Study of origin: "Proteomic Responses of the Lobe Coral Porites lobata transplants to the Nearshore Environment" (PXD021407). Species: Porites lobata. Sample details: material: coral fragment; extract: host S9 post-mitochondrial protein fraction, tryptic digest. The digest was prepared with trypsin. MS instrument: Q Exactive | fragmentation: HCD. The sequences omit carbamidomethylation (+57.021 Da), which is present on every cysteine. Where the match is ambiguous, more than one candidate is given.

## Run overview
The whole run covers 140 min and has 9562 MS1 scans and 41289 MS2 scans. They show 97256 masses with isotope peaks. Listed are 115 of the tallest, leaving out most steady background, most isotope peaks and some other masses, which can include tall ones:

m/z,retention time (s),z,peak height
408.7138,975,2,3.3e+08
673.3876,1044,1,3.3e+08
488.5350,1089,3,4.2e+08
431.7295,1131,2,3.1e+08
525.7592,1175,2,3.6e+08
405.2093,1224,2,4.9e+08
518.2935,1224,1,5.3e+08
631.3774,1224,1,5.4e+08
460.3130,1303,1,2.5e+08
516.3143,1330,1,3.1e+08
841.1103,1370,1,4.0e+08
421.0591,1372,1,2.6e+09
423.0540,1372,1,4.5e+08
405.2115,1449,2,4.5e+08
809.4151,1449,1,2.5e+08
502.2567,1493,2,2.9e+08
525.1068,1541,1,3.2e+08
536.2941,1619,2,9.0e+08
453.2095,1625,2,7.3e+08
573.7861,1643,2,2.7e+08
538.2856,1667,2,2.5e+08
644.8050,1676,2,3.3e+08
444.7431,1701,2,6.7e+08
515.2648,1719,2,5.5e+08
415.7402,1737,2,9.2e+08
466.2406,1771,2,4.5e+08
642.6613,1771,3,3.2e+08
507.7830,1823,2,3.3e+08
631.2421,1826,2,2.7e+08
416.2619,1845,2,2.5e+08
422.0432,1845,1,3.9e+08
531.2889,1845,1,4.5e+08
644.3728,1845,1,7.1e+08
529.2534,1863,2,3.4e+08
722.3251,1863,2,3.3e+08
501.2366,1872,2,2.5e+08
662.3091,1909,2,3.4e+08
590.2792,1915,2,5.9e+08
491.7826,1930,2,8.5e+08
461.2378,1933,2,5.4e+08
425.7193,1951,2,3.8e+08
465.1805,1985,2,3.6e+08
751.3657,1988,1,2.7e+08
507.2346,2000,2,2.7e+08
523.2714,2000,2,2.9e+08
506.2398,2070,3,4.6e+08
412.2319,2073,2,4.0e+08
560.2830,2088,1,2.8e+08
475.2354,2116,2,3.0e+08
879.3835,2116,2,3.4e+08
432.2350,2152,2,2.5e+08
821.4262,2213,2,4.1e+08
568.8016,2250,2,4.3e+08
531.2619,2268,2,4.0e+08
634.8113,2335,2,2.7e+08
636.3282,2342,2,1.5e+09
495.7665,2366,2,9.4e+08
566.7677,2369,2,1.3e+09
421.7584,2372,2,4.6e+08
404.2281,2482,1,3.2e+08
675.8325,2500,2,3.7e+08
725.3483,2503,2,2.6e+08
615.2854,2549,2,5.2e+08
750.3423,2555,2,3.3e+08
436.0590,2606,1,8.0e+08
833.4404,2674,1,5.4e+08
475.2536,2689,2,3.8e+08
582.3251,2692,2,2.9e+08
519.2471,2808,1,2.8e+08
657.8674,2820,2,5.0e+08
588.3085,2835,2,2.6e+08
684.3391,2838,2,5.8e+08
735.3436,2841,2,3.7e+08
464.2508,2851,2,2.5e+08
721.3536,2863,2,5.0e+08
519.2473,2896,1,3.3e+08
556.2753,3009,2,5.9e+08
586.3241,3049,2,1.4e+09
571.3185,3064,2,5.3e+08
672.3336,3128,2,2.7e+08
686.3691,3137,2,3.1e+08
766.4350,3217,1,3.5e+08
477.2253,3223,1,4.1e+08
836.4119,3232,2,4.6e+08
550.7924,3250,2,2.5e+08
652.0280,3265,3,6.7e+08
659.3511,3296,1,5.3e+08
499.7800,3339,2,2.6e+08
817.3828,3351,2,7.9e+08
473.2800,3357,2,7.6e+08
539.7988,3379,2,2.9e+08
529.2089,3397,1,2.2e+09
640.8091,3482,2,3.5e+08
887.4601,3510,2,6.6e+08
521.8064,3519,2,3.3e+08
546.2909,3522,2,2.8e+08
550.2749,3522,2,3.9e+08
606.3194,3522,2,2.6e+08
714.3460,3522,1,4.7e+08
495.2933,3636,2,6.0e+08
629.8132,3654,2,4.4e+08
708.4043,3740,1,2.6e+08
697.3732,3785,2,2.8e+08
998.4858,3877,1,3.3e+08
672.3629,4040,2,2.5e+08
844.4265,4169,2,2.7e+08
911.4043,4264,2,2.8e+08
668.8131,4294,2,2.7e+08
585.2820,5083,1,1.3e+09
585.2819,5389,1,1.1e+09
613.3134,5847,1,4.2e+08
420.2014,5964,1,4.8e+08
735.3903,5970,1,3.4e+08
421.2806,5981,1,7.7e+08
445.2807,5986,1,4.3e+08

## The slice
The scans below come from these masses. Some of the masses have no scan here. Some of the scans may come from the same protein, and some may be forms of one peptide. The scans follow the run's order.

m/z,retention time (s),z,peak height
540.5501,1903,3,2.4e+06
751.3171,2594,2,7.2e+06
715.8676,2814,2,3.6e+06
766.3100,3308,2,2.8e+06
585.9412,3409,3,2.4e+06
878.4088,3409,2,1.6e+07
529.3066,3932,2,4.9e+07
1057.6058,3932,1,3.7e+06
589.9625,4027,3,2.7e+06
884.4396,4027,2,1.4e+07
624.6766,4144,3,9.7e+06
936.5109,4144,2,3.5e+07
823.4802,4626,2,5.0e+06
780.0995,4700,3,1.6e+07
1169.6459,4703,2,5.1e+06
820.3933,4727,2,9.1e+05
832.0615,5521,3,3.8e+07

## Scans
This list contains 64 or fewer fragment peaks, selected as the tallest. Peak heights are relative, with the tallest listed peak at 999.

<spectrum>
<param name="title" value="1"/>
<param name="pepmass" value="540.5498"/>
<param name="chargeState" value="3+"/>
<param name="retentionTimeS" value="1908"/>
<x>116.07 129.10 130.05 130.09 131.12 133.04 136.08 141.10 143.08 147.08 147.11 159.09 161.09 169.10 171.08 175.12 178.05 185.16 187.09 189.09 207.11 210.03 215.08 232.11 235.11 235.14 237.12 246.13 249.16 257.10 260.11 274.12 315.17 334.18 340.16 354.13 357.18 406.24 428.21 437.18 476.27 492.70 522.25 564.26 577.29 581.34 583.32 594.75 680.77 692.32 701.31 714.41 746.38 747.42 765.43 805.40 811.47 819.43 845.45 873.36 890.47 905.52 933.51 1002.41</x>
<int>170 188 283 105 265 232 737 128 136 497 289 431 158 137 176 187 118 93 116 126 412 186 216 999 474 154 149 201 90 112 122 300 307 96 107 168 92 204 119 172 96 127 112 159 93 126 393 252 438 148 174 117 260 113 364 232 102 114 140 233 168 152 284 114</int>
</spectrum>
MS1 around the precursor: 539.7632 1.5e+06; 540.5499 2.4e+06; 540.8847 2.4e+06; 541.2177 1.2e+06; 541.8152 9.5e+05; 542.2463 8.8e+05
Peptide matches:
1) CVGDWEGDHCQTR (99%)
Protein: Uncharacterized protein (PLOB_00033633, A0ABN8P0M1)
Peak identities:
ion	m/z
a1+	133.04
immonium W	159.09
y1+	175.12
a2+	232.11
b2+	260.11
y4-NH3++	274.12
y7++	437.18
y8-H2O++	492.70
y4+	564.26
y9++	594.75
y11++	680.77
y5+	701.31
y7+	873.36
y8+	1002.41

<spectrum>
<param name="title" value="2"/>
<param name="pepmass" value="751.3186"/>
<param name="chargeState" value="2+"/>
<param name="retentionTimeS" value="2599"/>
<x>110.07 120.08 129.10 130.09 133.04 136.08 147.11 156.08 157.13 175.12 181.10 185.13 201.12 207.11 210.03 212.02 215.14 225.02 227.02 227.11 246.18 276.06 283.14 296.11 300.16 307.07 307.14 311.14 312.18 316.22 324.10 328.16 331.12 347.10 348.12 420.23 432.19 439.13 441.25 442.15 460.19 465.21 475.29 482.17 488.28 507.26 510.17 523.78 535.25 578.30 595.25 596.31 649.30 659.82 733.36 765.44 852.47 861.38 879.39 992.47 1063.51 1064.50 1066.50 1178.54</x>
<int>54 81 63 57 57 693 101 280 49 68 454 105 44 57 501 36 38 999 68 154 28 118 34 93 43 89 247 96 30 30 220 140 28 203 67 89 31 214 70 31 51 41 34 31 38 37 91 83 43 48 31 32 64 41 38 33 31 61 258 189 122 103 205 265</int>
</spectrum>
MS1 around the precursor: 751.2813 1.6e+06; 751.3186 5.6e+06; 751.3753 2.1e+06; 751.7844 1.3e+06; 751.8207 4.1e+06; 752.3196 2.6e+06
Peptide matches:
1) YCDALETNDICK (99%)
Protein: Uncharacterized protein (PLOB_00033633, A0ABN8P0M1)
Peak identities:
ion	m/z
y1-H2O+	129.10
y1-NH3+	130.09
immonium C(cam)	133.04
immonium Y	136.08
y1+	147.11
a2+	296.11
internal-DAL	300.16
y2+	307.14
b2+	324.10
internal-TND	331.12
internal-CDA	347.10
y3+	420.23
b3+	439.13
internal-CDAL	460.19
a4+	482.17
b4+	510.17
y4+	535.25
y5+	649.30
y7-H2O+	861.38
y7+	879.39
y8+	992.47
y9+	1063.51
y10+	1178.54

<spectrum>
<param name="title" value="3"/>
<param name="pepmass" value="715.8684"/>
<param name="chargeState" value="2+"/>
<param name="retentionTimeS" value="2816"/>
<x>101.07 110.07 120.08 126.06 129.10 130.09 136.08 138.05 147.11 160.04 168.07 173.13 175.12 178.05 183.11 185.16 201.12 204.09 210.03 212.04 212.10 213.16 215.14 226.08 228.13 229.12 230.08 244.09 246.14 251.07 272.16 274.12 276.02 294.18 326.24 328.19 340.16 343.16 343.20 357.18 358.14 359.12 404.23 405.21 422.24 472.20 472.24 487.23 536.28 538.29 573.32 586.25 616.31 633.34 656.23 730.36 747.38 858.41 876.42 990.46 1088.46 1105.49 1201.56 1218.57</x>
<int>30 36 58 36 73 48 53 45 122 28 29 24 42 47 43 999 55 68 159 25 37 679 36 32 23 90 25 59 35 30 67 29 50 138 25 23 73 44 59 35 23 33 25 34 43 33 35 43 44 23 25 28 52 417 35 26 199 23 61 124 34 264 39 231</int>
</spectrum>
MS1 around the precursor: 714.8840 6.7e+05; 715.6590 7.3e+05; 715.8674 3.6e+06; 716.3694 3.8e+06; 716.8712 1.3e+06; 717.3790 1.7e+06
Peptide matches:
1) LVIDNENPNQFK (99%)
Protein: Uncharacterized protein (PLOB_00033633, A0ABN8P0M1)
Peak identities:
ion	m/z
immonium Q	101.07
immonium F	120.08
y1-H2O+	129.10
y1-NH3+	130.09
y1+	147.11
a2+	185.16
internal-ID-CO	201.12
internal-NP	212.10
b2+	213.16
internal-NE-H2O	226.08
internal-ID	229.12
internal-DN	230.08
internal-NE	244.09
y2+	294.18
b3+	326.24
internal-VID	328.19
internal-PNQ	340.16
internal-IDN	343.16
internal-NEN	358.14
internal-DNE	359.12
y3-H2O+	404.23
y3-NH3+	405.21
y3+	422.24
internal-IDNE	472.20
internal-PNQF	487.23
y4+	536.28
b5-NH3+	538.29
y5-NH3+	616.31
y5+	633.34
y6-NH3+	730.36
y6+	747.38
y7-H2O+	858.41
y7+	876.42
y8+	990.46
y9-NH3+	1088.46
y9+	1105.49
y10+	1218.57

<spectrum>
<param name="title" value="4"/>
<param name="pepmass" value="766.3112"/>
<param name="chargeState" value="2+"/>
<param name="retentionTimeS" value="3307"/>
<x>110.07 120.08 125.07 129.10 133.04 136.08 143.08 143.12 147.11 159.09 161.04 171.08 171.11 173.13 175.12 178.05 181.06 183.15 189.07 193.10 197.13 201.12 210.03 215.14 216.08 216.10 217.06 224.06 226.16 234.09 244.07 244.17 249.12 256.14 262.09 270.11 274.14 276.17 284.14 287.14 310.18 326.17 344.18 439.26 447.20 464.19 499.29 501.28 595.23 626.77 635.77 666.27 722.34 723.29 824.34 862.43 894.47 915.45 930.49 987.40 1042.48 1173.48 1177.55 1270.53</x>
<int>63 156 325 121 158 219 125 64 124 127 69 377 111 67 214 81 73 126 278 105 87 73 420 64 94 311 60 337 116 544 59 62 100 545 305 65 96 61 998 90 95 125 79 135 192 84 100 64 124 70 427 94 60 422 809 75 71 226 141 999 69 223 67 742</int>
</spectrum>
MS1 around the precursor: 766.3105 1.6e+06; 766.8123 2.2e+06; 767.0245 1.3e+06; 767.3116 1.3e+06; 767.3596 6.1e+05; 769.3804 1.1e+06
Peptide matches:
1) CTPWYTGAMCER (99%)
Protein: Uncharacterized protein (PLOB_00033633, A0ABN8P0M1)
Peak identities:
ion	m/z
a1+	133.04
immonium Y	136.08
immonium W	159.09
y1+	175.12
a2+	234.09
b2-H2O+	244.07
internal-PW-CO	256.14
b2+	262.09
internal-PW	284.14
y2-NH3+	287.14
internal-PWY	447.20
y3+	464.19
y4+	595.23
y10-H2O++	626.77
y10++	635.77
y5+	666.27
y6+	723.29
y7+	824.34
y8+	987.40
y9+	1173.48
y10+	1270.53

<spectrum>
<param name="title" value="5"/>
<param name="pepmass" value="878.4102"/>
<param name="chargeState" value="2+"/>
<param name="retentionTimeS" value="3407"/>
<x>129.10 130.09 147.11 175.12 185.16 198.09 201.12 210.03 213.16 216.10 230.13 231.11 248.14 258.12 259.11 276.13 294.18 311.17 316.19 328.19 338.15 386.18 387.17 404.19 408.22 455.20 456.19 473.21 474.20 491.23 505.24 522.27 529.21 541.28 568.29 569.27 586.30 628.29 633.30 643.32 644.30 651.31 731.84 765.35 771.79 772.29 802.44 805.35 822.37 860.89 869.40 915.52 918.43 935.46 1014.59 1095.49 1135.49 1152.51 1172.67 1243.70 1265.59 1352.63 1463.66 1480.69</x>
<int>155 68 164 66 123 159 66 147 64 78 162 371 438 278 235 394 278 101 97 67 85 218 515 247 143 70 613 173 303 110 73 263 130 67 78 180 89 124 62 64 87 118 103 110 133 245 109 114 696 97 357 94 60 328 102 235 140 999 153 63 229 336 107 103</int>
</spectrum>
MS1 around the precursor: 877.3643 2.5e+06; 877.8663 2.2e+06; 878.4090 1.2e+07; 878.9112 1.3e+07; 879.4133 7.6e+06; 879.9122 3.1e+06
Peptide matches:
1) QFQSLGCLGNENNFK (99%)
Protein: Uncharacterized protein (PLOB_00033633, A0ABN8P0M1)
Peak identities:
ion	m/z
y1-H2O+	129.10
y1-NH3+	130.09
y1+	147.11
internal-QS-H2O	198.09
internal-SL	201.12
internal-QS	216.10
a2+	248.14
b2-H2O+	258.12
b2-NH3+	259.11
b2+	276.13
y2+	294.18
b3-H2O+	386.18
b3-NH3+	387.17
b3+	404.19
y3+	408.22
b4-H2O+	473.21
b4-NH3+	474.20
b4+	491.23
y4-NH3+	505.24
y4+	522.27
b5-H2O+	586.30
y11++	633.30
b6-H2O+	643.32
b6-NH3+	644.30
y5+	651.31
y13-H2O++	731.84
y6+	765.35
y7-NH3+	805.35
y7+	822.37
p-H2O++	869.40
y8-NH3+	918.43
y8+	935.46
y9+	1095.49
y10-NH3+	1135.49
y10+	1152.51
y11+	1265.59
y12+	1352.63
y13-NH3+	1463.66
y13+	1480.69

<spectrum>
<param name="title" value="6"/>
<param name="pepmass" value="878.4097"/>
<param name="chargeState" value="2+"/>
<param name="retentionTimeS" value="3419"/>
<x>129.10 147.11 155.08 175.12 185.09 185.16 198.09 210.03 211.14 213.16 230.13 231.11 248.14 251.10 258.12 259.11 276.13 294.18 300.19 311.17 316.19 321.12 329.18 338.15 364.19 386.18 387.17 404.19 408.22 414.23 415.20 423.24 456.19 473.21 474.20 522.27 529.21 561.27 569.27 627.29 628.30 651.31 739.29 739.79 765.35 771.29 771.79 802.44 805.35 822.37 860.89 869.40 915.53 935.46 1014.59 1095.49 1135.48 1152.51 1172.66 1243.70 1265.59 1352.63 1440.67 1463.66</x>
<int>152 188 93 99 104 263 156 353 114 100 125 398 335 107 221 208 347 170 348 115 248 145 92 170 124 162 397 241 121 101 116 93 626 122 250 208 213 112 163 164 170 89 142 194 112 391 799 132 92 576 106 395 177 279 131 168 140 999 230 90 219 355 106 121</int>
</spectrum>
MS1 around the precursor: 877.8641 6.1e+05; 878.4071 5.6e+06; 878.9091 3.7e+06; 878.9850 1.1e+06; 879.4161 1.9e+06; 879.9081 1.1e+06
Same precursor as scan 5 and at about the same time. Shared peaks include scan 5's y5+, y6+, y7+, y8+, y9+, y10+, y11+ and y12+.
Peptide matches:
1) QFQSLGCLGNENNFK (99%)
Protein: Uncharacterized protein (PLOB_00033633, A0ABN8P0M1)
Peak identities:
ion	m/z
y1-H2O+	129.10
y1+	147.11
a2+	248.14
b2-H2O+	258.12
b2-NH3+	259.11
b2+	276.13
y2+	294.18
internal-QSL-H2O	311.17
internal-QSL	329.18
b3-H2O+	386.18
b3-NH3+	387.17
b3+	404.19
y3+	408.22
b4-H2O+	473.21
b4-NH3+	474.20
y4+	522.27
y5+	651.31
y6+	765.35
y7-NH3+	805.35
y7+	822.37
p-H2O++	869.40
y8+	935.46
y9+	1095.49
y10-NH3+	1135.48
y10+	1152.51
y11+	1265.59
y12+	1352.63
y13-NH3+	1463.66

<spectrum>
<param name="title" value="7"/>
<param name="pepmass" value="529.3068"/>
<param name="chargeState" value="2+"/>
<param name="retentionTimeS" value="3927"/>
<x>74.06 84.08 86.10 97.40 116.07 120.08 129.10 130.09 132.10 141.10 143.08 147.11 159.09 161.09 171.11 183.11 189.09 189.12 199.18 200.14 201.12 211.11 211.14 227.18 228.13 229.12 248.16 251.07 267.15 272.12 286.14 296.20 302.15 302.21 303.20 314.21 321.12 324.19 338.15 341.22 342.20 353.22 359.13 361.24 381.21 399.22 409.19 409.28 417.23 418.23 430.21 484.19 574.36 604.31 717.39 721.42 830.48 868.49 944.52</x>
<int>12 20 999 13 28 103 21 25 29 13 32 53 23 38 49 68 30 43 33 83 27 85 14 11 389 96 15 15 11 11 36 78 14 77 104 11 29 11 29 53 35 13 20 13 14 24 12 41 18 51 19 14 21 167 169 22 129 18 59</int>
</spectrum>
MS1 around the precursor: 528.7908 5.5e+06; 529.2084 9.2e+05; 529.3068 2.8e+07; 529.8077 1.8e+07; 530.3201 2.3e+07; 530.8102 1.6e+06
Peptide matches:
1) INILWDGVK (99%)
Protein: Uncharacterized protein (PLOB_00033633, A0ABN8P0M1)
Peak identities:
ion	m/z
immonium K-NH3	84.08
immonium L/I	86.10
y1-H2O+	129.10
y1-NH3+	130.09
y1+	147.11
immonium W	159.09
internal-IL-CO	199.18
a2+	200.14
b2-NH3+	211.11
internal-IL	227.18
b2+	228.13
internal-DGV	272.12
y3+	303.20
b3-NH3+	324.19
b3+	341.22
internal-WDG	359.13
y4+	418.23
y5+	604.31
y6+	717.39
y7+	830.48
y8+	944.52

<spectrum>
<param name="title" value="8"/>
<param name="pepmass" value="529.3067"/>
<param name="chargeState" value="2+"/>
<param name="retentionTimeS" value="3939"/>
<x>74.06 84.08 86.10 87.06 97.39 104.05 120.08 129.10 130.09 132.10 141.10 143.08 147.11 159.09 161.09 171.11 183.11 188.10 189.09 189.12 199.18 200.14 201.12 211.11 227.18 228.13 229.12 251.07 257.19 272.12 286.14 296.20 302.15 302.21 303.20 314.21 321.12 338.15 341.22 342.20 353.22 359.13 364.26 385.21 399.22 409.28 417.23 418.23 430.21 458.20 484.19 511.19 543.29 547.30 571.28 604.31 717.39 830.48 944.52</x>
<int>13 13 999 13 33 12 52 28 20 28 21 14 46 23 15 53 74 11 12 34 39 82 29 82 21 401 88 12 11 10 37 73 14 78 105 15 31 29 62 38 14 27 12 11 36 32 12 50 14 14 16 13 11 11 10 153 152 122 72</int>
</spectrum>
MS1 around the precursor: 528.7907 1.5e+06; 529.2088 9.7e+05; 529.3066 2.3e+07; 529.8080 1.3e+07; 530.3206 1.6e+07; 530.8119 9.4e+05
The same precursor as scan 7 and at about the same time. Recurring here: scan 7's b3+, y1+, y3+, y4+, y5+, y6+, y7+ and y8+.
Peptide matches:
1) INILWDGVK (99%)
Protein: Uncharacterized protein (PLOB_00033633, A0ABN8P0M1)
Peak identities:
ion	m/z
immonium K-NH3	84.08
immonium L/I	86.10
immonium N	87.06
y1-H2O+	129.10
y1-NH3+	130.09
y1+	147.11
immonium W	159.09
internal-IL-CO	199.18
a2+	200.14
b2-NH3+	211.11
internal-IL	227.18
b2+	228.13
internal-DGV	272.12
y3+	303.20
b3+	341.22
internal-WDG	359.13
y4+	418.23
internal-WDGV	458.20
y5+	604.31
y6+	717.39
y7+	830.48
y8+	944.52

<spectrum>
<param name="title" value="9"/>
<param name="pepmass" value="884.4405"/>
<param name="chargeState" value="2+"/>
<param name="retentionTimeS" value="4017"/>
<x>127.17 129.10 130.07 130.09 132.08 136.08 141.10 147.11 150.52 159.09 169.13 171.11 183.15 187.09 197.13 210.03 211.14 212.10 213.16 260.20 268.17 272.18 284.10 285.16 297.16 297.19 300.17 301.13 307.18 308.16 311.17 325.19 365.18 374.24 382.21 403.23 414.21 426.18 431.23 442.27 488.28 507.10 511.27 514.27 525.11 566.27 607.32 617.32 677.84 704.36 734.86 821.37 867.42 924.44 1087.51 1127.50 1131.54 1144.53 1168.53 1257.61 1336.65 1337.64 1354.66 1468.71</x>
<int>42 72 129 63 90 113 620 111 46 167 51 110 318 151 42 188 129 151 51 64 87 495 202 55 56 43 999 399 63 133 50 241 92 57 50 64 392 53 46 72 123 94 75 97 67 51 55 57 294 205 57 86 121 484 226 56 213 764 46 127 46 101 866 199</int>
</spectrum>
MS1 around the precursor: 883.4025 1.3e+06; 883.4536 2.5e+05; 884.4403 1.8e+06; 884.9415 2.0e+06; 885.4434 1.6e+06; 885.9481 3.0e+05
Peptide matches:
1) IWNPIGYGYSENNLK (99%)
Protein: Uncharacterized protein (PLOB_00033633, A0ABN8P0M1)
Peak identities:
ion	m/z
y1-H2O+	129.10
y1-NH3+	130.09
immonium Y	136.08
y1+	147.11
immonium W	159.09
internal-IG	171.11
internal-PI-CO	183.15
internal-PI	211.14
internal-NP	212.10
y2+	260.20
internal-PIG	268.17
a2+	272.18
b2+	300.17
internal-WN	301.13
internal-NPI	325.19
y3+	374.24
internal-NPIG	382.21
b3+	414.21
internal-PIGY	431.23
y4+	488.28
b4+	511.27
b5-NH3+	607.32
y5+	617.32
y12++	677.84
y6+	704.36
y13++	734.86
y7+	867.42
y8+	924.44
y9+	1087.51
y10-NH3+	1127.50
y10+	1144.53
y11+	1257.61
y12-H2O+	1336.65
y12-NH3+	1337.64
y12+	1354.66
y13+	1468.71

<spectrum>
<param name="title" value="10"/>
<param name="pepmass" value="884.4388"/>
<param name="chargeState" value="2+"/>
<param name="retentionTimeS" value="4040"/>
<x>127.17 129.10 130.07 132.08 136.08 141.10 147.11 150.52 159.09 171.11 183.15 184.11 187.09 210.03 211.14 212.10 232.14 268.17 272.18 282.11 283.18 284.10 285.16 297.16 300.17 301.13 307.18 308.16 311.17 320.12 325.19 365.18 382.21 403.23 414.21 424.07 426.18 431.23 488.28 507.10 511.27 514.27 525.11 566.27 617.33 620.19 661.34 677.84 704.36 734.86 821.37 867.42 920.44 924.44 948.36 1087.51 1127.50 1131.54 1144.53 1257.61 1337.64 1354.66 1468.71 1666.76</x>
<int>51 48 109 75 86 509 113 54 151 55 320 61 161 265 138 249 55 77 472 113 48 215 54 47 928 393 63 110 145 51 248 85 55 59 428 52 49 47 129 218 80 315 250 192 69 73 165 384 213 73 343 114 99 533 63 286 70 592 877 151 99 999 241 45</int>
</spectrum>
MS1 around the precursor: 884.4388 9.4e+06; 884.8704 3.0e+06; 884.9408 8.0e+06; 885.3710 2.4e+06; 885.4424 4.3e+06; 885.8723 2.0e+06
The same precursor as scan 9 and at about the same time. The peaks in common include that scan's y8+, y9+, y10+, y11+, y12+, y12++, y13+ and y13++.
Peptide matches:
1) IWNPIGYGYSENNLK (99%)
Protein: Uncharacterized protein (PLOB_00033633, A0ABN8P0M1)
Peak identities:
ion	m/z
y1-H2O+	129.10
immonium Y	136.08
y1+	147.11
immonium W	159.09
internal-IG	171.11
internal-PI-CO	183.15
internal-NP-CO	184.11
internal-PI	211.14
internal-NP	212.10
internal-PIG	268.17
a2+	272.18
b2+	300.17
internal-WN	301.13
internal-NPI	325.19
internal-NPIG	382.21
b3+	414.21
internal-PIGY	431.23
y4+	488.28
b4+	511.27
y5+	617.33
y12++	677.84
y6+	704.36
y13++	734.86
y7+	867.42
y8+	924.44
y9+	1087.51
y10-NH3+	1127.50
y10+	1144.53
y11+	1257.61
y12-NH3+	1337.64
y12+	1354.66
y13+	1468.71

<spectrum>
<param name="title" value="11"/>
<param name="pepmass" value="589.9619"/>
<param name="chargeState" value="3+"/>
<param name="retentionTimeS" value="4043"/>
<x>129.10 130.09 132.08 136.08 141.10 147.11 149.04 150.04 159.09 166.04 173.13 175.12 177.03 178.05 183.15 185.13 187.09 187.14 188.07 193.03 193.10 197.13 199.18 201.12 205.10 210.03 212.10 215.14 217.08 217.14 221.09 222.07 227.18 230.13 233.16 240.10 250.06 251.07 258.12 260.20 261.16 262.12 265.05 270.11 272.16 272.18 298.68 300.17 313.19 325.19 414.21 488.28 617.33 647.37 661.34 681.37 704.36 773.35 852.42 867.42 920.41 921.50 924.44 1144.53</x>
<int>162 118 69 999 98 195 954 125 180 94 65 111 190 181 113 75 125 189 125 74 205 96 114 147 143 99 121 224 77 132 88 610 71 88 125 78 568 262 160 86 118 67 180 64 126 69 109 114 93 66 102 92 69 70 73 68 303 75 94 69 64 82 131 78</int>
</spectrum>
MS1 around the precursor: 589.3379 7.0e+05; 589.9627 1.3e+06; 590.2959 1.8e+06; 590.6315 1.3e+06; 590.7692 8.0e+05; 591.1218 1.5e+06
The same neutral mass as scan 10, at another charge and at about the same time. The peaks in common include that scan's b3+, y1+, y4+, y5+, y6+, y7+, y8+ and y10+.
Peptide matches:
1) IWNPIGYGYSENNLK (99%)
Protein: Uncharacterized protein (PLOB_00033633, A0ABN8P0M1)
Peak identities:
ion	m/z
y1-H2O+	129.10
y1-NH3+	130.09
immonium Y	136.08
y1+	147.11
immonium W	159.09
y2+	260.20
a2+	272.18
b2+	300.17
internal-NPI	325.19
b3+	414.21
y4+	488.28
y5+	617.33
b6+	681.37
y6+	704.36
y7+	867.42
y8+	924.44
y10+	1144.53

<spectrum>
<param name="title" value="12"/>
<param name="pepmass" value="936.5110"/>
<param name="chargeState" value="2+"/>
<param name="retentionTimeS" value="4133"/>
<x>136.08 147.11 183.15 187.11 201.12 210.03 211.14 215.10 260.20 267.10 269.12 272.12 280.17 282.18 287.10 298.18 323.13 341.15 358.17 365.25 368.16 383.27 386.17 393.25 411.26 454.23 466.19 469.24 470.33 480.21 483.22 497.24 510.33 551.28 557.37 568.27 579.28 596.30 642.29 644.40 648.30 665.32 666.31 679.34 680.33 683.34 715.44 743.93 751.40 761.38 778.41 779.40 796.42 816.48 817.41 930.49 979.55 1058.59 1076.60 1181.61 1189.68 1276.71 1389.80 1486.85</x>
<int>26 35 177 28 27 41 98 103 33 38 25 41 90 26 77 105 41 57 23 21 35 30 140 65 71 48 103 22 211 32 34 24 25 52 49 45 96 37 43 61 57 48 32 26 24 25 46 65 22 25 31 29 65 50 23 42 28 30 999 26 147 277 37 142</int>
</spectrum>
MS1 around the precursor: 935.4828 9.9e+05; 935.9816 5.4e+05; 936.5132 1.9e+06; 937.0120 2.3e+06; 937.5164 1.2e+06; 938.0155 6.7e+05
Peptide matches:
1) VDGNPISLPYTASSPLIK (99%)
Protein: Uncharacterized protein (PLOB_00033633, A0ABN8P0M1)
Peak identities:
ion	m/z
immonium Y	136.08
y1+	147.11
internal-PI-CO	183.15
a2+	187.11
internal-IS	201.12
internal-PI	211.14
b2+	215.10
y2+	260.20
internal-GNP	269.12
b3+	272.12
internal-PIS-H2O	280.17
internal-DGN	287.10
internal-PIS	298.18
a4+	358.17
b4-H2O+	368.16
b4+	386.17
internal-PISL	411.26
b5-NH3+	466.19
y4+	470.33
b5+	483.22
y5+	557.37
b6-NH3+	579.28
b6+	596.30
y6+	644.40
b7-H2O+	665.32
b7-NH3+	666.31
b7+	683.34
y7+	715.44
y14++	743.93
b8-H2O+	778.41
b8-NH3+	779.40
b8+	796.42
y8+	816.48
y9+	979.55
y10-H2O+	1058.59
y10+	1076.60
y11+	1189.68
y12+	1276.71
y13+	1389.80
y14+	1486.85

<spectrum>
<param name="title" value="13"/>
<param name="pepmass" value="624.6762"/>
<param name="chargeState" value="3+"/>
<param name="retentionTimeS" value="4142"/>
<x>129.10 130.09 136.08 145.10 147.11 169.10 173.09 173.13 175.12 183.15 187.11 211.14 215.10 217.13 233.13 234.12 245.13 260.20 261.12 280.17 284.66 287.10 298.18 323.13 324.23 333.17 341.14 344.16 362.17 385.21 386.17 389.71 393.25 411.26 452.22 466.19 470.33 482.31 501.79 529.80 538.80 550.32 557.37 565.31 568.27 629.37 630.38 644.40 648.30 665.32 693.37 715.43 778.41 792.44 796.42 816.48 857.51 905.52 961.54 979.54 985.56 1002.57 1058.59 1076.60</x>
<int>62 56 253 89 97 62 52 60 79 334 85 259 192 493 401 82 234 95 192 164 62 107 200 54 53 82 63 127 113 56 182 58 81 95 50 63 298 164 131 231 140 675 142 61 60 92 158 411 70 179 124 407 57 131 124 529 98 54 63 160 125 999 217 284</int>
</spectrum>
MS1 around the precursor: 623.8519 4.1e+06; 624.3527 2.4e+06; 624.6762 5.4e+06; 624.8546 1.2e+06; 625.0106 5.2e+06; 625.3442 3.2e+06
Same neutral mass as scan 12, in a different charge state and at about the same time. Recurring here: scan 12's y2+, y4+, y5+, y6+, y7+, y8+, y9+ and y10+.
Peptide matches:
1) VDGNPISLPYTASSPLIK (99%)
Protein: Uncharacterized protein (PLOB_00033633, A0ABN8P0M1)
Peak identities:
ion	m/z
y1-H2O+	129.10
y1-NH3+	130.09
immonium Y	136.08
internal-TA-CO	145.10
y1+	147.11
internal-TA	173.09
internal-PI-CO	183.15
a2+	187.11
internal-PI	211.14
b2+	215.10
internal-PY-CO	233.13
y2+	260.20
internal-PY	261.12
internal-PIS-H2O	280.17
internal-DGN	287.10
internal-PIS	298.18
internal-PLI	324.23
internal-PYT-H2O	344.16
internal-PYT	362.17
internal-SSPL	385.21
b4+	386.17
internal-PISL	411.26
b5-NH3+	466.19
y4+	470.33
y10-H2O++	529.80
y10++	538.80
y5+	557.37
y6+	644.40
b7-H2O+	665.32
y7+	715.43
b8-H2O+	778.41
y15-NH3++	792.44
b8+	796.42
y8+	816.48
y9-H2O+	961.54
y9+	979.54
y10-H2O+	1058.59
y10+	1076.60
Looks chimeric with: FPPLVQLYNR, charge 2, m/z 623.85; its peaks: y1+ 175.12, b2+ 245.13, y3+ 452.22, y4+ 565.31, y5+ 693.37, y7+ 905.52, y8+ 1002.57

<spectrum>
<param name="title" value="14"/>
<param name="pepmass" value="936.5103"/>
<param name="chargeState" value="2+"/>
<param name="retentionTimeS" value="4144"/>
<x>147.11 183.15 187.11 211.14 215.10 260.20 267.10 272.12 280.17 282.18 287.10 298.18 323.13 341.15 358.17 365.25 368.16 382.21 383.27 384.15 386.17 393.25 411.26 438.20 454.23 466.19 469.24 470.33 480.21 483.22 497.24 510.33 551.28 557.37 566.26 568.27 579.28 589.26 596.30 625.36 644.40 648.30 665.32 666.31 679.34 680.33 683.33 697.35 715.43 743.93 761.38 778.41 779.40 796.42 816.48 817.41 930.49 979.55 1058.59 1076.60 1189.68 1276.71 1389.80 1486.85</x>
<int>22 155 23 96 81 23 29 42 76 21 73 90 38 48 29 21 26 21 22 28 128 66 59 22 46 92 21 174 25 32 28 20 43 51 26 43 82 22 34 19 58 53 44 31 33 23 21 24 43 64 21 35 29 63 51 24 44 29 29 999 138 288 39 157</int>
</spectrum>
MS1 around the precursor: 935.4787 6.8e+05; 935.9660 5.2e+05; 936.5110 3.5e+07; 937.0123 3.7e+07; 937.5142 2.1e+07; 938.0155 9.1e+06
Same neutral mass as scan 13, in a different charge state and at about the same time. The peaks in common include that scan's y2+, y4+, y5+, y6+, y7+, y8+, y9+ and y10+.
Peptide matches:
1) VDGNPISLPYTASSPLIK (99%)
Protein: Uncharacterized protein (PLOB_00033633, A0ABN8P0M1)
Peak identities:
ion	m/z
y1+	147.11
internal-PI-CO	183.15
a2+	187.11
internal-PI	211.14
b2+	215.10
y2+	260.20
b3+	272.12
internal-PIS-H2O	280.17
internal-DGN	287.10
internal-PIS	298.18
a4+	358.17
b4-H2O+	368.16
internal-GNPI	382.21
internal-DGNP	384.15
b4+	386.17
internal-PISL	411.26
b5-NH3+	466.19
y4+	470.33
b5+	483.22
y5+	557.37
b6-NH3+	579.28
b6+	596.30
y6+	644.40
b7-H2O+	665.32
b7-NH3+	666.31
b7+	683.33
y7+	715.43
y14++	743.93
b8-H2O+	778.41
b8-NH3+	779.40
b8+	796.42
y8+	816.48
y9+	979.55
y10-H2O+	1058.59
y10+	1076.60
y11+	1189.68
y12+	1276.71
y13+	1389.80
y14+	1486.85

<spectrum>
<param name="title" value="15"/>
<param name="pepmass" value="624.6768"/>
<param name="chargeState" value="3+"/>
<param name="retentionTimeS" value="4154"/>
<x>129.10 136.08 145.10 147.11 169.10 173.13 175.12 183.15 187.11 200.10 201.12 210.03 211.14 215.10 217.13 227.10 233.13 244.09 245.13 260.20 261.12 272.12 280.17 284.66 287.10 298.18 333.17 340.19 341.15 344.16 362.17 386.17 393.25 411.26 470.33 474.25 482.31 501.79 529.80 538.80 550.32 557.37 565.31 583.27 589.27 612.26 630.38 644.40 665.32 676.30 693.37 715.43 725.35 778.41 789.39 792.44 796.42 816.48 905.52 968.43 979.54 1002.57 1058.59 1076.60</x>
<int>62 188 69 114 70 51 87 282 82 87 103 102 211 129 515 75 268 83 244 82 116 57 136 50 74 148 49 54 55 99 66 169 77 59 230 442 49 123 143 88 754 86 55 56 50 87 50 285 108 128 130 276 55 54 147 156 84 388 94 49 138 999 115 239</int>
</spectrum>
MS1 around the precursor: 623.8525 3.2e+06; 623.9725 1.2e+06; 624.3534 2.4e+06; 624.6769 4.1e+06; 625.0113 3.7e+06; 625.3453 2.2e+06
The same neutral mass as scan 12, in a different charge state and at about the same time. Shared peaks include that scan's y2+, y4+, y5+, y6+, y7+, y8+, y9+ and y10+.
Peptide matches:
1) VDGNPISLPYTASSPLIK (99%)
Protein: Uncharacterized protein (PLOB_00033633, A0ABN8P0M1)
Peak identities:
ion	m/z
y1-H2O+	129.10
immonium Y	136.08
y1+	147.11
a2+	187.11
b2+	215.10
y2+	260.20
b3+	272.12
internal-PIS-H2O	280.17
internal-DGN	287.10
internal-PIS	298.18
internal-PYT-H2O	344.16
internal-PYT	362.17
b4+	386.17
internal-PISL	411.26
y4+	470.33
y10-H2O++	529.80
y10++	538.80
y5+	557.37
y6+	644.40
b7-H2O+	665.32
y7+	715.43
b8-H2O+	778.41
y15-NH3++	792.44
b8+	796.42
y8+	816.48
y9+	979.54
y10-H2O+	1058.59
y10+	1076.60
Looks chimeric with: FPPLVQLYNR, charge 2, m/z 623.85; its peaks: y1+ 175.12, b2+ 245.13, y4+ 565.31, y5+ 693.37, y7+ 905.52, y8+ 1002.57

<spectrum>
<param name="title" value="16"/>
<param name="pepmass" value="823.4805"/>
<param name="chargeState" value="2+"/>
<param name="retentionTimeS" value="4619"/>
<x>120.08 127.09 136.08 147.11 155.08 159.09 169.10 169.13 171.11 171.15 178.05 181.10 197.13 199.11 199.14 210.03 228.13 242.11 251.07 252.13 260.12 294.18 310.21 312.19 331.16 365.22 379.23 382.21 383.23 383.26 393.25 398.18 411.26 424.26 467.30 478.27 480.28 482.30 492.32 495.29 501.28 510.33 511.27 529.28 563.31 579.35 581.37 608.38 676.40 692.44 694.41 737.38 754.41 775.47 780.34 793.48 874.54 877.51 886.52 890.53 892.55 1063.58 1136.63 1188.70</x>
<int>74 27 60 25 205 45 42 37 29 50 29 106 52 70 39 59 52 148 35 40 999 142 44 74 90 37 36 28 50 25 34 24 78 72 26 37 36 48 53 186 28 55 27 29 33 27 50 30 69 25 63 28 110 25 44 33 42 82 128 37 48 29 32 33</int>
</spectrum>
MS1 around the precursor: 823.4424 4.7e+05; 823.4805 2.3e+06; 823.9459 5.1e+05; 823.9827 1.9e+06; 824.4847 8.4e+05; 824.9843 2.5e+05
Peptide matches:
1) VVPTLPATLPVINAPGS (90%)
Protein: Uncharacterized protein (PLOB_00033633, A0ABN8P0M1)
Peak identities:
ion	m/z
a2+	171.15
b2+	199.14
y3-H2O+	242.11
y3+	260.12
internal-PTL-H2O	294.18
internal-LPV	310.21
internal-PTL	312.19
y4+	331.16
b4-H2O+	379.23
internal-TLPA	383.23
internal-VPTL	411.26
internal-PVIN	424.26
internal-PTLPA	480.28
b5-H2O+	492.32
internal-PVINA	495.29
b5+	510.33
internal-PATLPV	579.35
y8-NH3+	737.38
y8+	754.41
b9-H2O+	874.54
b9+	892.55
y12+	1136.63

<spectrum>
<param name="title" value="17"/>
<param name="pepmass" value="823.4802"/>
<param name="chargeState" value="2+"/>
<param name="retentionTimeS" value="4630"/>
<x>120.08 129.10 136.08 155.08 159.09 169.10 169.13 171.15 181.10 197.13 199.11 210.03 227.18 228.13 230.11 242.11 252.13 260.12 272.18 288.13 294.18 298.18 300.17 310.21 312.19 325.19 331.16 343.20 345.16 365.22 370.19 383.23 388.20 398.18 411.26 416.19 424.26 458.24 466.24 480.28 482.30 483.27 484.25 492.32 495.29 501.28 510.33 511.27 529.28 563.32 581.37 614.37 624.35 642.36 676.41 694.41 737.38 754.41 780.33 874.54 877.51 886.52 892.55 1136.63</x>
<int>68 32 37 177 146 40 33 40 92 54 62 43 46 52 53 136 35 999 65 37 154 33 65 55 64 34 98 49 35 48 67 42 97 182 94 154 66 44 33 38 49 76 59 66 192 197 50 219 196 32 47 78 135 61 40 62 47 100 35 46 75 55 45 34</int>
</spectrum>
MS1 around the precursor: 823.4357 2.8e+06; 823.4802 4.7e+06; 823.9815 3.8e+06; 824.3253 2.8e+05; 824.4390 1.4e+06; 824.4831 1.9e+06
The same precursor as scan 16 and at about the same time. Recurring here: scan 16's b5+, b9+, y3+, y4+, y8+ and y12+.
Peptide matches:
1) VVPTLPATLPVINAPGS (90%)
Protein: Uncharacterized protein (PLOB_00033633, A0ABN8P0M1)
Peak identities:
ion	m/z
a2+	171.15
y3-H2O+	242.11
y3+	260.12
internal-PTL-H2O	294.18
internal-VPT	298.18
internal-LPV	310.21
internal-PTL	312.19
y4+	331.16
internal-TLPA	383.23
internal-VPTL	411.26
internal-PVIN	424.26
internal-PTLPA	480.28
b5-H2O+	492.32
internal-PVINA	495.29
b5+	510.33
y8-NH3+	737.38
y8+	754.41
b9-H2O+	874.54
b9+	892.55
y12+	1136.63

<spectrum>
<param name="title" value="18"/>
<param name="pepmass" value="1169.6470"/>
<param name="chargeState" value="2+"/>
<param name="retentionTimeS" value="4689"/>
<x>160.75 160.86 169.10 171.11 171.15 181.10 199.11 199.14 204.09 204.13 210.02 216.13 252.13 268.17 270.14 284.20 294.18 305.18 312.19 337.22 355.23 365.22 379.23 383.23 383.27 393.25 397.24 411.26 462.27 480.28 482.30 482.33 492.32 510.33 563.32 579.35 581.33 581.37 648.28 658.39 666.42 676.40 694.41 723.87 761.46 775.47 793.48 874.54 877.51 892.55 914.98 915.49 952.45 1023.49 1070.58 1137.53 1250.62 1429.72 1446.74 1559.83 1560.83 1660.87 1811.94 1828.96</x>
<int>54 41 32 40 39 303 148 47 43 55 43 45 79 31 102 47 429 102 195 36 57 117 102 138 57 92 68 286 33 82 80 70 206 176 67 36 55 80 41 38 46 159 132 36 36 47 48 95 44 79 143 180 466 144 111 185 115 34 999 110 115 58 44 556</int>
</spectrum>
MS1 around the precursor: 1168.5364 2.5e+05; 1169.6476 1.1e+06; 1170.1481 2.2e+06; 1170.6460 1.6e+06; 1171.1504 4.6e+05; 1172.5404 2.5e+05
Compared with scan 16, the neutral mass is about 692.33 Da heavier. Recurring here: scan 16's b2+, b5+ and b9+. Shifted by that mass: that scan's y3+ to 952.45 (y9+ here), y4+ to 1023.49 (y10+ here), y8+ to 1446.74 (y14+ here), y12+ to 1828.96 (y18+ here).
Peptide matches:
1) VVPTLPATLPVINAPGSCFVTGK (99%)
Protein: Uncharacterized protein (PLOB_00033633, A0ABN8P0M1)
Peak identities:
ion	m/z
internal-PA	169.10
internal-PT-CO	171.11
a2+	171.15
internal-PT-H2O	181.10
internal-PT	199.11
b2+	199.14
y2+	204.13
internal-PAT-H2O	252.13
internal-PAT	270.14
internal-PTL-H2O	294.18
y3+	305.18
internal-PTL	312.19
b4-H2O+	379.23
internal-TLPA	383.23
b4+	397.24
internal-VPTL	411.26
internal-PTLPA	480.28
a5+	482.33
b5-H2O+	492.32
b5+	510.33
internal-PATLPV	579.35
internal-PTLPAT	581.33
internal-PGSCFV	648.28
y14++	723.87
b8-H2O+	761.46
b9-H2O+	874.54
b9+	892.55
y18++	914.98
y18++ 13C	915.49
y9+	952.45
y10+	1023.49
y21++	1070.58
y11+	1137.53
y12+	1250.62
y14-NH3+	1429.72
y14+	1446.74
y15+	1559.83
y15+ 13C	1560.83
y16+	1660.87
y18-NH3+	1811.94
y18+	1828.96

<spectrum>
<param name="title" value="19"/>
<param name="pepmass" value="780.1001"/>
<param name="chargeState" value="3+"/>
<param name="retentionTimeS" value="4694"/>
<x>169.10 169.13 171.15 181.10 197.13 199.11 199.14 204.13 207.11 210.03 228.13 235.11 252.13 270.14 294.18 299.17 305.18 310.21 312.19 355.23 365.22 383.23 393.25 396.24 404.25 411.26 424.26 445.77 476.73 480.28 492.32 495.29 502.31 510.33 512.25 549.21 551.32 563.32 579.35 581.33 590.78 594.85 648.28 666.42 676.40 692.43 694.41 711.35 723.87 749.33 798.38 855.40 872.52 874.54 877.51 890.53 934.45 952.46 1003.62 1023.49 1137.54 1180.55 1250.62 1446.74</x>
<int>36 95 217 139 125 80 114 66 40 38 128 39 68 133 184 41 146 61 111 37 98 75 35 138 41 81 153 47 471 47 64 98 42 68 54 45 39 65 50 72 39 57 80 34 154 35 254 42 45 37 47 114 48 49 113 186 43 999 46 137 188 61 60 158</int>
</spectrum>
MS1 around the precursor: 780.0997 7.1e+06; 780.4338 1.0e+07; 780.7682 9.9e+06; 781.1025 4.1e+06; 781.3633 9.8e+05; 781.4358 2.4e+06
The same neutral mass as scan 18, at another charge and at about the same time. The peaks in common include scan 18's y2+, y3+, y9+, y10+, y11+, y12+, y14+ and y14++.
Peptide matches:
1) VVPTLPATLPVINAPGSCFVTGK (99%)
Protein: Uncharacterized protein (PLOB_00033633, A0ABN8P0M1)
Peak identities:
ion	m/z
internal-PA	169.10
internal-VP-CO	169.13
a2+	171.15
internal-PT-H2O	181.10
internal-VP	197.13
internal-PT	199.11
b2+	199.14
y2+	204.13
internal-IN	228.13
internal-PAT-H2O	252.13
internal-PAT	270.14
internal-PTL-H2O	294.18
internal-INA	299.17
y3+	305.18
internal-LPV	310.21
internal-PTL	312.19
internal-TLPA	383.23
y4+	404.25
internal-VPTL	411.26
internal-PVIN	424.26
y9++	476.73
internal-PTLPA	480.28
b5-H2O+	492.32
internal-PVINA	495.29
b5+	510.33
y10++	512.25
internal-PGSCF	549.21
y5+	551.32
internal-PATLPV	579.35
internal-PTLPAT	581.33
internal-PGSCFV	648.28
y6+	711.35
y14++	723.87
y7+	798.38
y8+	855.40
b9-H2O+	874.54
y9-H2O+	934.45
y9+	952.46
y10+	1023.49
y11+	1137.54
y12+	1250.62
y14+	1446.74

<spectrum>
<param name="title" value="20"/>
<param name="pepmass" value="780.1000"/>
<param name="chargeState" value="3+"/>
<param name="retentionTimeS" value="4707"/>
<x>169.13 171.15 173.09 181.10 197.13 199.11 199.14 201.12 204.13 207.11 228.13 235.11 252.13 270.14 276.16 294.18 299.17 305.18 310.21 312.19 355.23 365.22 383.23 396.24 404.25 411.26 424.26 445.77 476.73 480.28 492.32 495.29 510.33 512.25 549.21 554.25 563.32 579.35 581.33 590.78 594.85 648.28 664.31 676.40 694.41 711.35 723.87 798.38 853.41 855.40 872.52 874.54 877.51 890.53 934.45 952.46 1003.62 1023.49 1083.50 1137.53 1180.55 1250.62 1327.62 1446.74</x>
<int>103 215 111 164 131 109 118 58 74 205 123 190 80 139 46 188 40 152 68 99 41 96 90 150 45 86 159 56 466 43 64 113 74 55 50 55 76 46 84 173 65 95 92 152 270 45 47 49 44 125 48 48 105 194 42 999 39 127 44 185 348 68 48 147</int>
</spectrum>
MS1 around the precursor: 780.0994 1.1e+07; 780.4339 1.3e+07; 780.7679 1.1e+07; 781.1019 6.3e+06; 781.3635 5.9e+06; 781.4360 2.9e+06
Same precursor as scan 19 and at about the same time. The peaks in common include scan 19's y9+, y9++, y10+, y10++, y11+, y12+, y14+ and y14++.
Peptide matches:
1) VVPTLPATLPVINAPGSCFVTGK (99%)
Protein: Uncharacterized protein (PLOB_00033633, A0ABN8P0M1)
Peak identities:
ion	m/z
a2+	171.15
b2+	199.14
y2+	204.13
internal-PAT-H2O	252.13
internal-PAT	270.14
internal-PTL-H2O	294.18
internal-INA	299.17
y3+	305.18
internal-LPV	310.21
internal-PTL	312.19
internal-TLPA	383.23
y4+	404.25
internal-VPTL	411.26
internal-PVIN	424.26
y9++	476.73
internal-PTLPA	480.28
b5-H2O+	492.32
internal-PVINA	495.29
b5+	510.33
y10++	512.25
internal-PGSCF	549.21
internal-PATLPV	579.35
internal-PTLPAT	581.33
internal-PGSCFV	648.28
y6+	711.35
y14++	723.87
y7+	798.38
y8+	855.40
b9-H2O+	874.54
y9-H2O+	934.45
y9+	952.46
y10+	1023.49
y11+	1137.53
y12+	1250.62
y14+	1446.74

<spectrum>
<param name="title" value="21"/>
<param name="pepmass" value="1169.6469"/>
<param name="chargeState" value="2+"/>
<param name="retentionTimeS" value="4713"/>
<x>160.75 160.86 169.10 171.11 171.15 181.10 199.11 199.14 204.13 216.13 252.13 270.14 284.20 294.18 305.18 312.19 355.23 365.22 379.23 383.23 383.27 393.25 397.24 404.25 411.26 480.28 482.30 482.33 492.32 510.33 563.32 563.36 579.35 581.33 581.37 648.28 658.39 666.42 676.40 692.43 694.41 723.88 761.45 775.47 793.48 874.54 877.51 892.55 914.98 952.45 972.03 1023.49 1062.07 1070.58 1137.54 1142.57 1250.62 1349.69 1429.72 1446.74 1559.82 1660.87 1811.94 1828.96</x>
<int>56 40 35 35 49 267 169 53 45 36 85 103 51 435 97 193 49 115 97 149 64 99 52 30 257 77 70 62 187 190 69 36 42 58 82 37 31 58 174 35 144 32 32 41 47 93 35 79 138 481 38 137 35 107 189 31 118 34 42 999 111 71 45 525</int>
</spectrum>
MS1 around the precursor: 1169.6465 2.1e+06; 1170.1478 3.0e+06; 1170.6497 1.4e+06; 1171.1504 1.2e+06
The same precursor as scan 18 and at about the same time. The peaks in common include that scan's y12+, y14+, y14++, y15+, y16+, y18+, y18++ and y21++.
Peptide matches:
1) VVPTLPATLPVINAPGSCFVTGK (99%)
Protein: Uncharacterized protein (PLOB_00033633, A0ABN8P0M1)
Peak identities:
ion	m/z
internal-PA	169.10
internal-PT-CO	171.11
a2+	171.15
internal-PT-H2O	181.10
internal-PT	199.11
b2+	199.14
y2+	204.13
internal-PAT-H2O	252.13
internal-PAT	270.14
internal-PTL-H2O	294.18
y3+	305.18
internal-PTL	312.19
b4-H2O+	379.23
internal-TLPA	383.23
b4+	397.24
y4+	404.25
internal-VPTL	411.26
internal-PTLPA	480.28
a5+	482.33
b5-H2O+	492.32
b5+	510.33
internal-PATLPV	579.35
internal-PTLPAT	581.33
internal-PGSCFV	648.28
y14++	723.88
b8-H2O+	761.45
b9-H2O+	874.54
b9+	892.55
y18++	914.98
y9+	952.45
y10+	1023.49
y21-NH3++	1062.07
y21++	1070.58
y11+	1137.54
y12+	1250.62
y13+	1349.69
y14-NH3+	1429.72
y14+	1446.74
y15+	1559.82
y16+	1660.87
y18-NH3+	1811.94
y18+	1828.96

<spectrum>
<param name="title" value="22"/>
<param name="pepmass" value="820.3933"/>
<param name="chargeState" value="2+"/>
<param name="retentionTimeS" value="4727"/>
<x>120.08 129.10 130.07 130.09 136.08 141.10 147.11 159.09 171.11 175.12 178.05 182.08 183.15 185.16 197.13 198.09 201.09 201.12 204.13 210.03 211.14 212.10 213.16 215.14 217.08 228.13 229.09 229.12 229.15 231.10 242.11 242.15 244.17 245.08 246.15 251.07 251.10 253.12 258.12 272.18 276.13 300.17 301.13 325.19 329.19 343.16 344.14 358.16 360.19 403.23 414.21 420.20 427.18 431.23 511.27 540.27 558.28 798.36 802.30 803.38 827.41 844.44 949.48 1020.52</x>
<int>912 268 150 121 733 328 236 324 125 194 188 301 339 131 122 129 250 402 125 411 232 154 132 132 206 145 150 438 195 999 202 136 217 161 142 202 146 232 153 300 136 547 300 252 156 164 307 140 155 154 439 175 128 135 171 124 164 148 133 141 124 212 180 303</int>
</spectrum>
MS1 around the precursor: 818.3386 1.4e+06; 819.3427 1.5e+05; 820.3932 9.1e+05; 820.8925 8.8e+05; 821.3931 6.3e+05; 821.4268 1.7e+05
Against scan 10, this peptide measures about 128.09 Da lighter. Shared peaks include that scan's b2+, b3+ and b4+. Shifted by that mass: that scan's y4+ to 360.19 (y3+ here).
Peptide matches:
1) IWNPIGYGYSENNL (85%)
Protein: Uncharacterized protein (PLOB_00033633, A0ABN8P0M1)
Peak identities:
ion	m/z
immonium Y	136.08
immonium W	159.09
y2-H2O+	228.13
y2-NH3+	229.12
y2+	246.15
a2+	272.18
b2+	300.17
internal-NPI	325.19
y3-NH3+	343.16
y3+	360.19
b3+	414.21
internal-PIGY	431.23
b4+	511.27
b7-NH3+	827.41
b7+	844.44

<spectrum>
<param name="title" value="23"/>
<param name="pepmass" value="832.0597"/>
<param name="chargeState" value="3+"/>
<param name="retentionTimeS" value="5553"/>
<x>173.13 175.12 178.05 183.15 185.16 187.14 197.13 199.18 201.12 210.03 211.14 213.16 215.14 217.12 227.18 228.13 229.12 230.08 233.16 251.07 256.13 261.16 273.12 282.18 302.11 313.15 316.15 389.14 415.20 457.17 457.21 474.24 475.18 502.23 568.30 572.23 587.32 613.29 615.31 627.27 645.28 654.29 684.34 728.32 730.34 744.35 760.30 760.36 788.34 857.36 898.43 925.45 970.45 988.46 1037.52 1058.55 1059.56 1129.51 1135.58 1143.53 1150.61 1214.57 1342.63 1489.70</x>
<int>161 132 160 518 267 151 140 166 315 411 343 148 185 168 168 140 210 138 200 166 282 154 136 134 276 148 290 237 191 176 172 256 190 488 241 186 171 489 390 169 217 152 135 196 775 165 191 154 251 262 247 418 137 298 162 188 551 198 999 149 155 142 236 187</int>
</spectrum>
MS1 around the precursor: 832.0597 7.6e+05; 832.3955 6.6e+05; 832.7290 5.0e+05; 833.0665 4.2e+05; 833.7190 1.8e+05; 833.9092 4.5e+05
Peptide matches: unknown

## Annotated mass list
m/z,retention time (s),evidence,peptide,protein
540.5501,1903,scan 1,CVGDWEGDHCQTR,Uncharacterized protein (A0ABN8P0M1)
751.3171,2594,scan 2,YCDALETNDICK,Uncharacterized protein (A0ABN8P0M1)
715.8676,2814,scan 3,LVIDNENPNQFK,Uncharacterized protein (A0ABN8P0M1)
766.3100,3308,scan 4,CTPWYTGAMCER,Uncharacterized protein (A0ABN8P0M1)
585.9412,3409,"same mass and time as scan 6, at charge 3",QFQSLGCLGNENNFK,Uncharacterized protein (A0ABN8P0M1)
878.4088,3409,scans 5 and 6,QFQSLGCLGNENNFK,Uncharacterized protein (A0ABN8P0M1)
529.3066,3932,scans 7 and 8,INILWDGVK,Uncharacterized protein (A0ABN8P0M1)
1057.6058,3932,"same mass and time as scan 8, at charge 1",INILWDGVK,Uncharacterized protein (A0ABN8P0M1)
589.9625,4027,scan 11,IWNPIGYGYSENNLK,Uncharacterized protein (A0ABN8P0M1)
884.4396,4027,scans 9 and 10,IWNPIGYGYSENNLK,Uncharacterized protein (A0ABN8P0M1)
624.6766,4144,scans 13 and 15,VDGNPISLPYTASSPLIK,Uncharacterized protein (A0ABN8P0M1)
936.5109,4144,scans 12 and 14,VDGNPISLPYTASSPLIK,Uncharacterized protein (A0ABN8P0M1)
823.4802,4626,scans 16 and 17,VVPTLPATLPVINAPGS,Uncharacterized protein (A0ABN8P0M1)
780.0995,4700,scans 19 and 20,VVPTLPATLPVINAPGSCFVTGK,Uncharacterized protein (A0ABN8P0M1)
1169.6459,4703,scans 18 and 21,VVPTLPATLPVINAPGSCFVTGK,Uncharacterized protein (A0ABN8P0M1)
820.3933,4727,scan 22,IWNPIGYGYSENNL,Uncharacterized protein (A0ABN8P0M1)
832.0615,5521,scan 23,not assigned,-

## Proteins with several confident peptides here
- Scans 1, 2, 3, 4, 5, 6, 7, 8, 9, 10, 11, 12, 13, 14, 15, 16, 17, 18, 19, 20, 21 and 22: 11 peptides of Uncharacterized protein (PLOB_00033633, A0ABN8P0M1). These scans cover residues 131-143, 194-205, 309-320, 322-336, 353-367, 379-401, 422-433, 475-492 and 506-514 of its 3130 residues.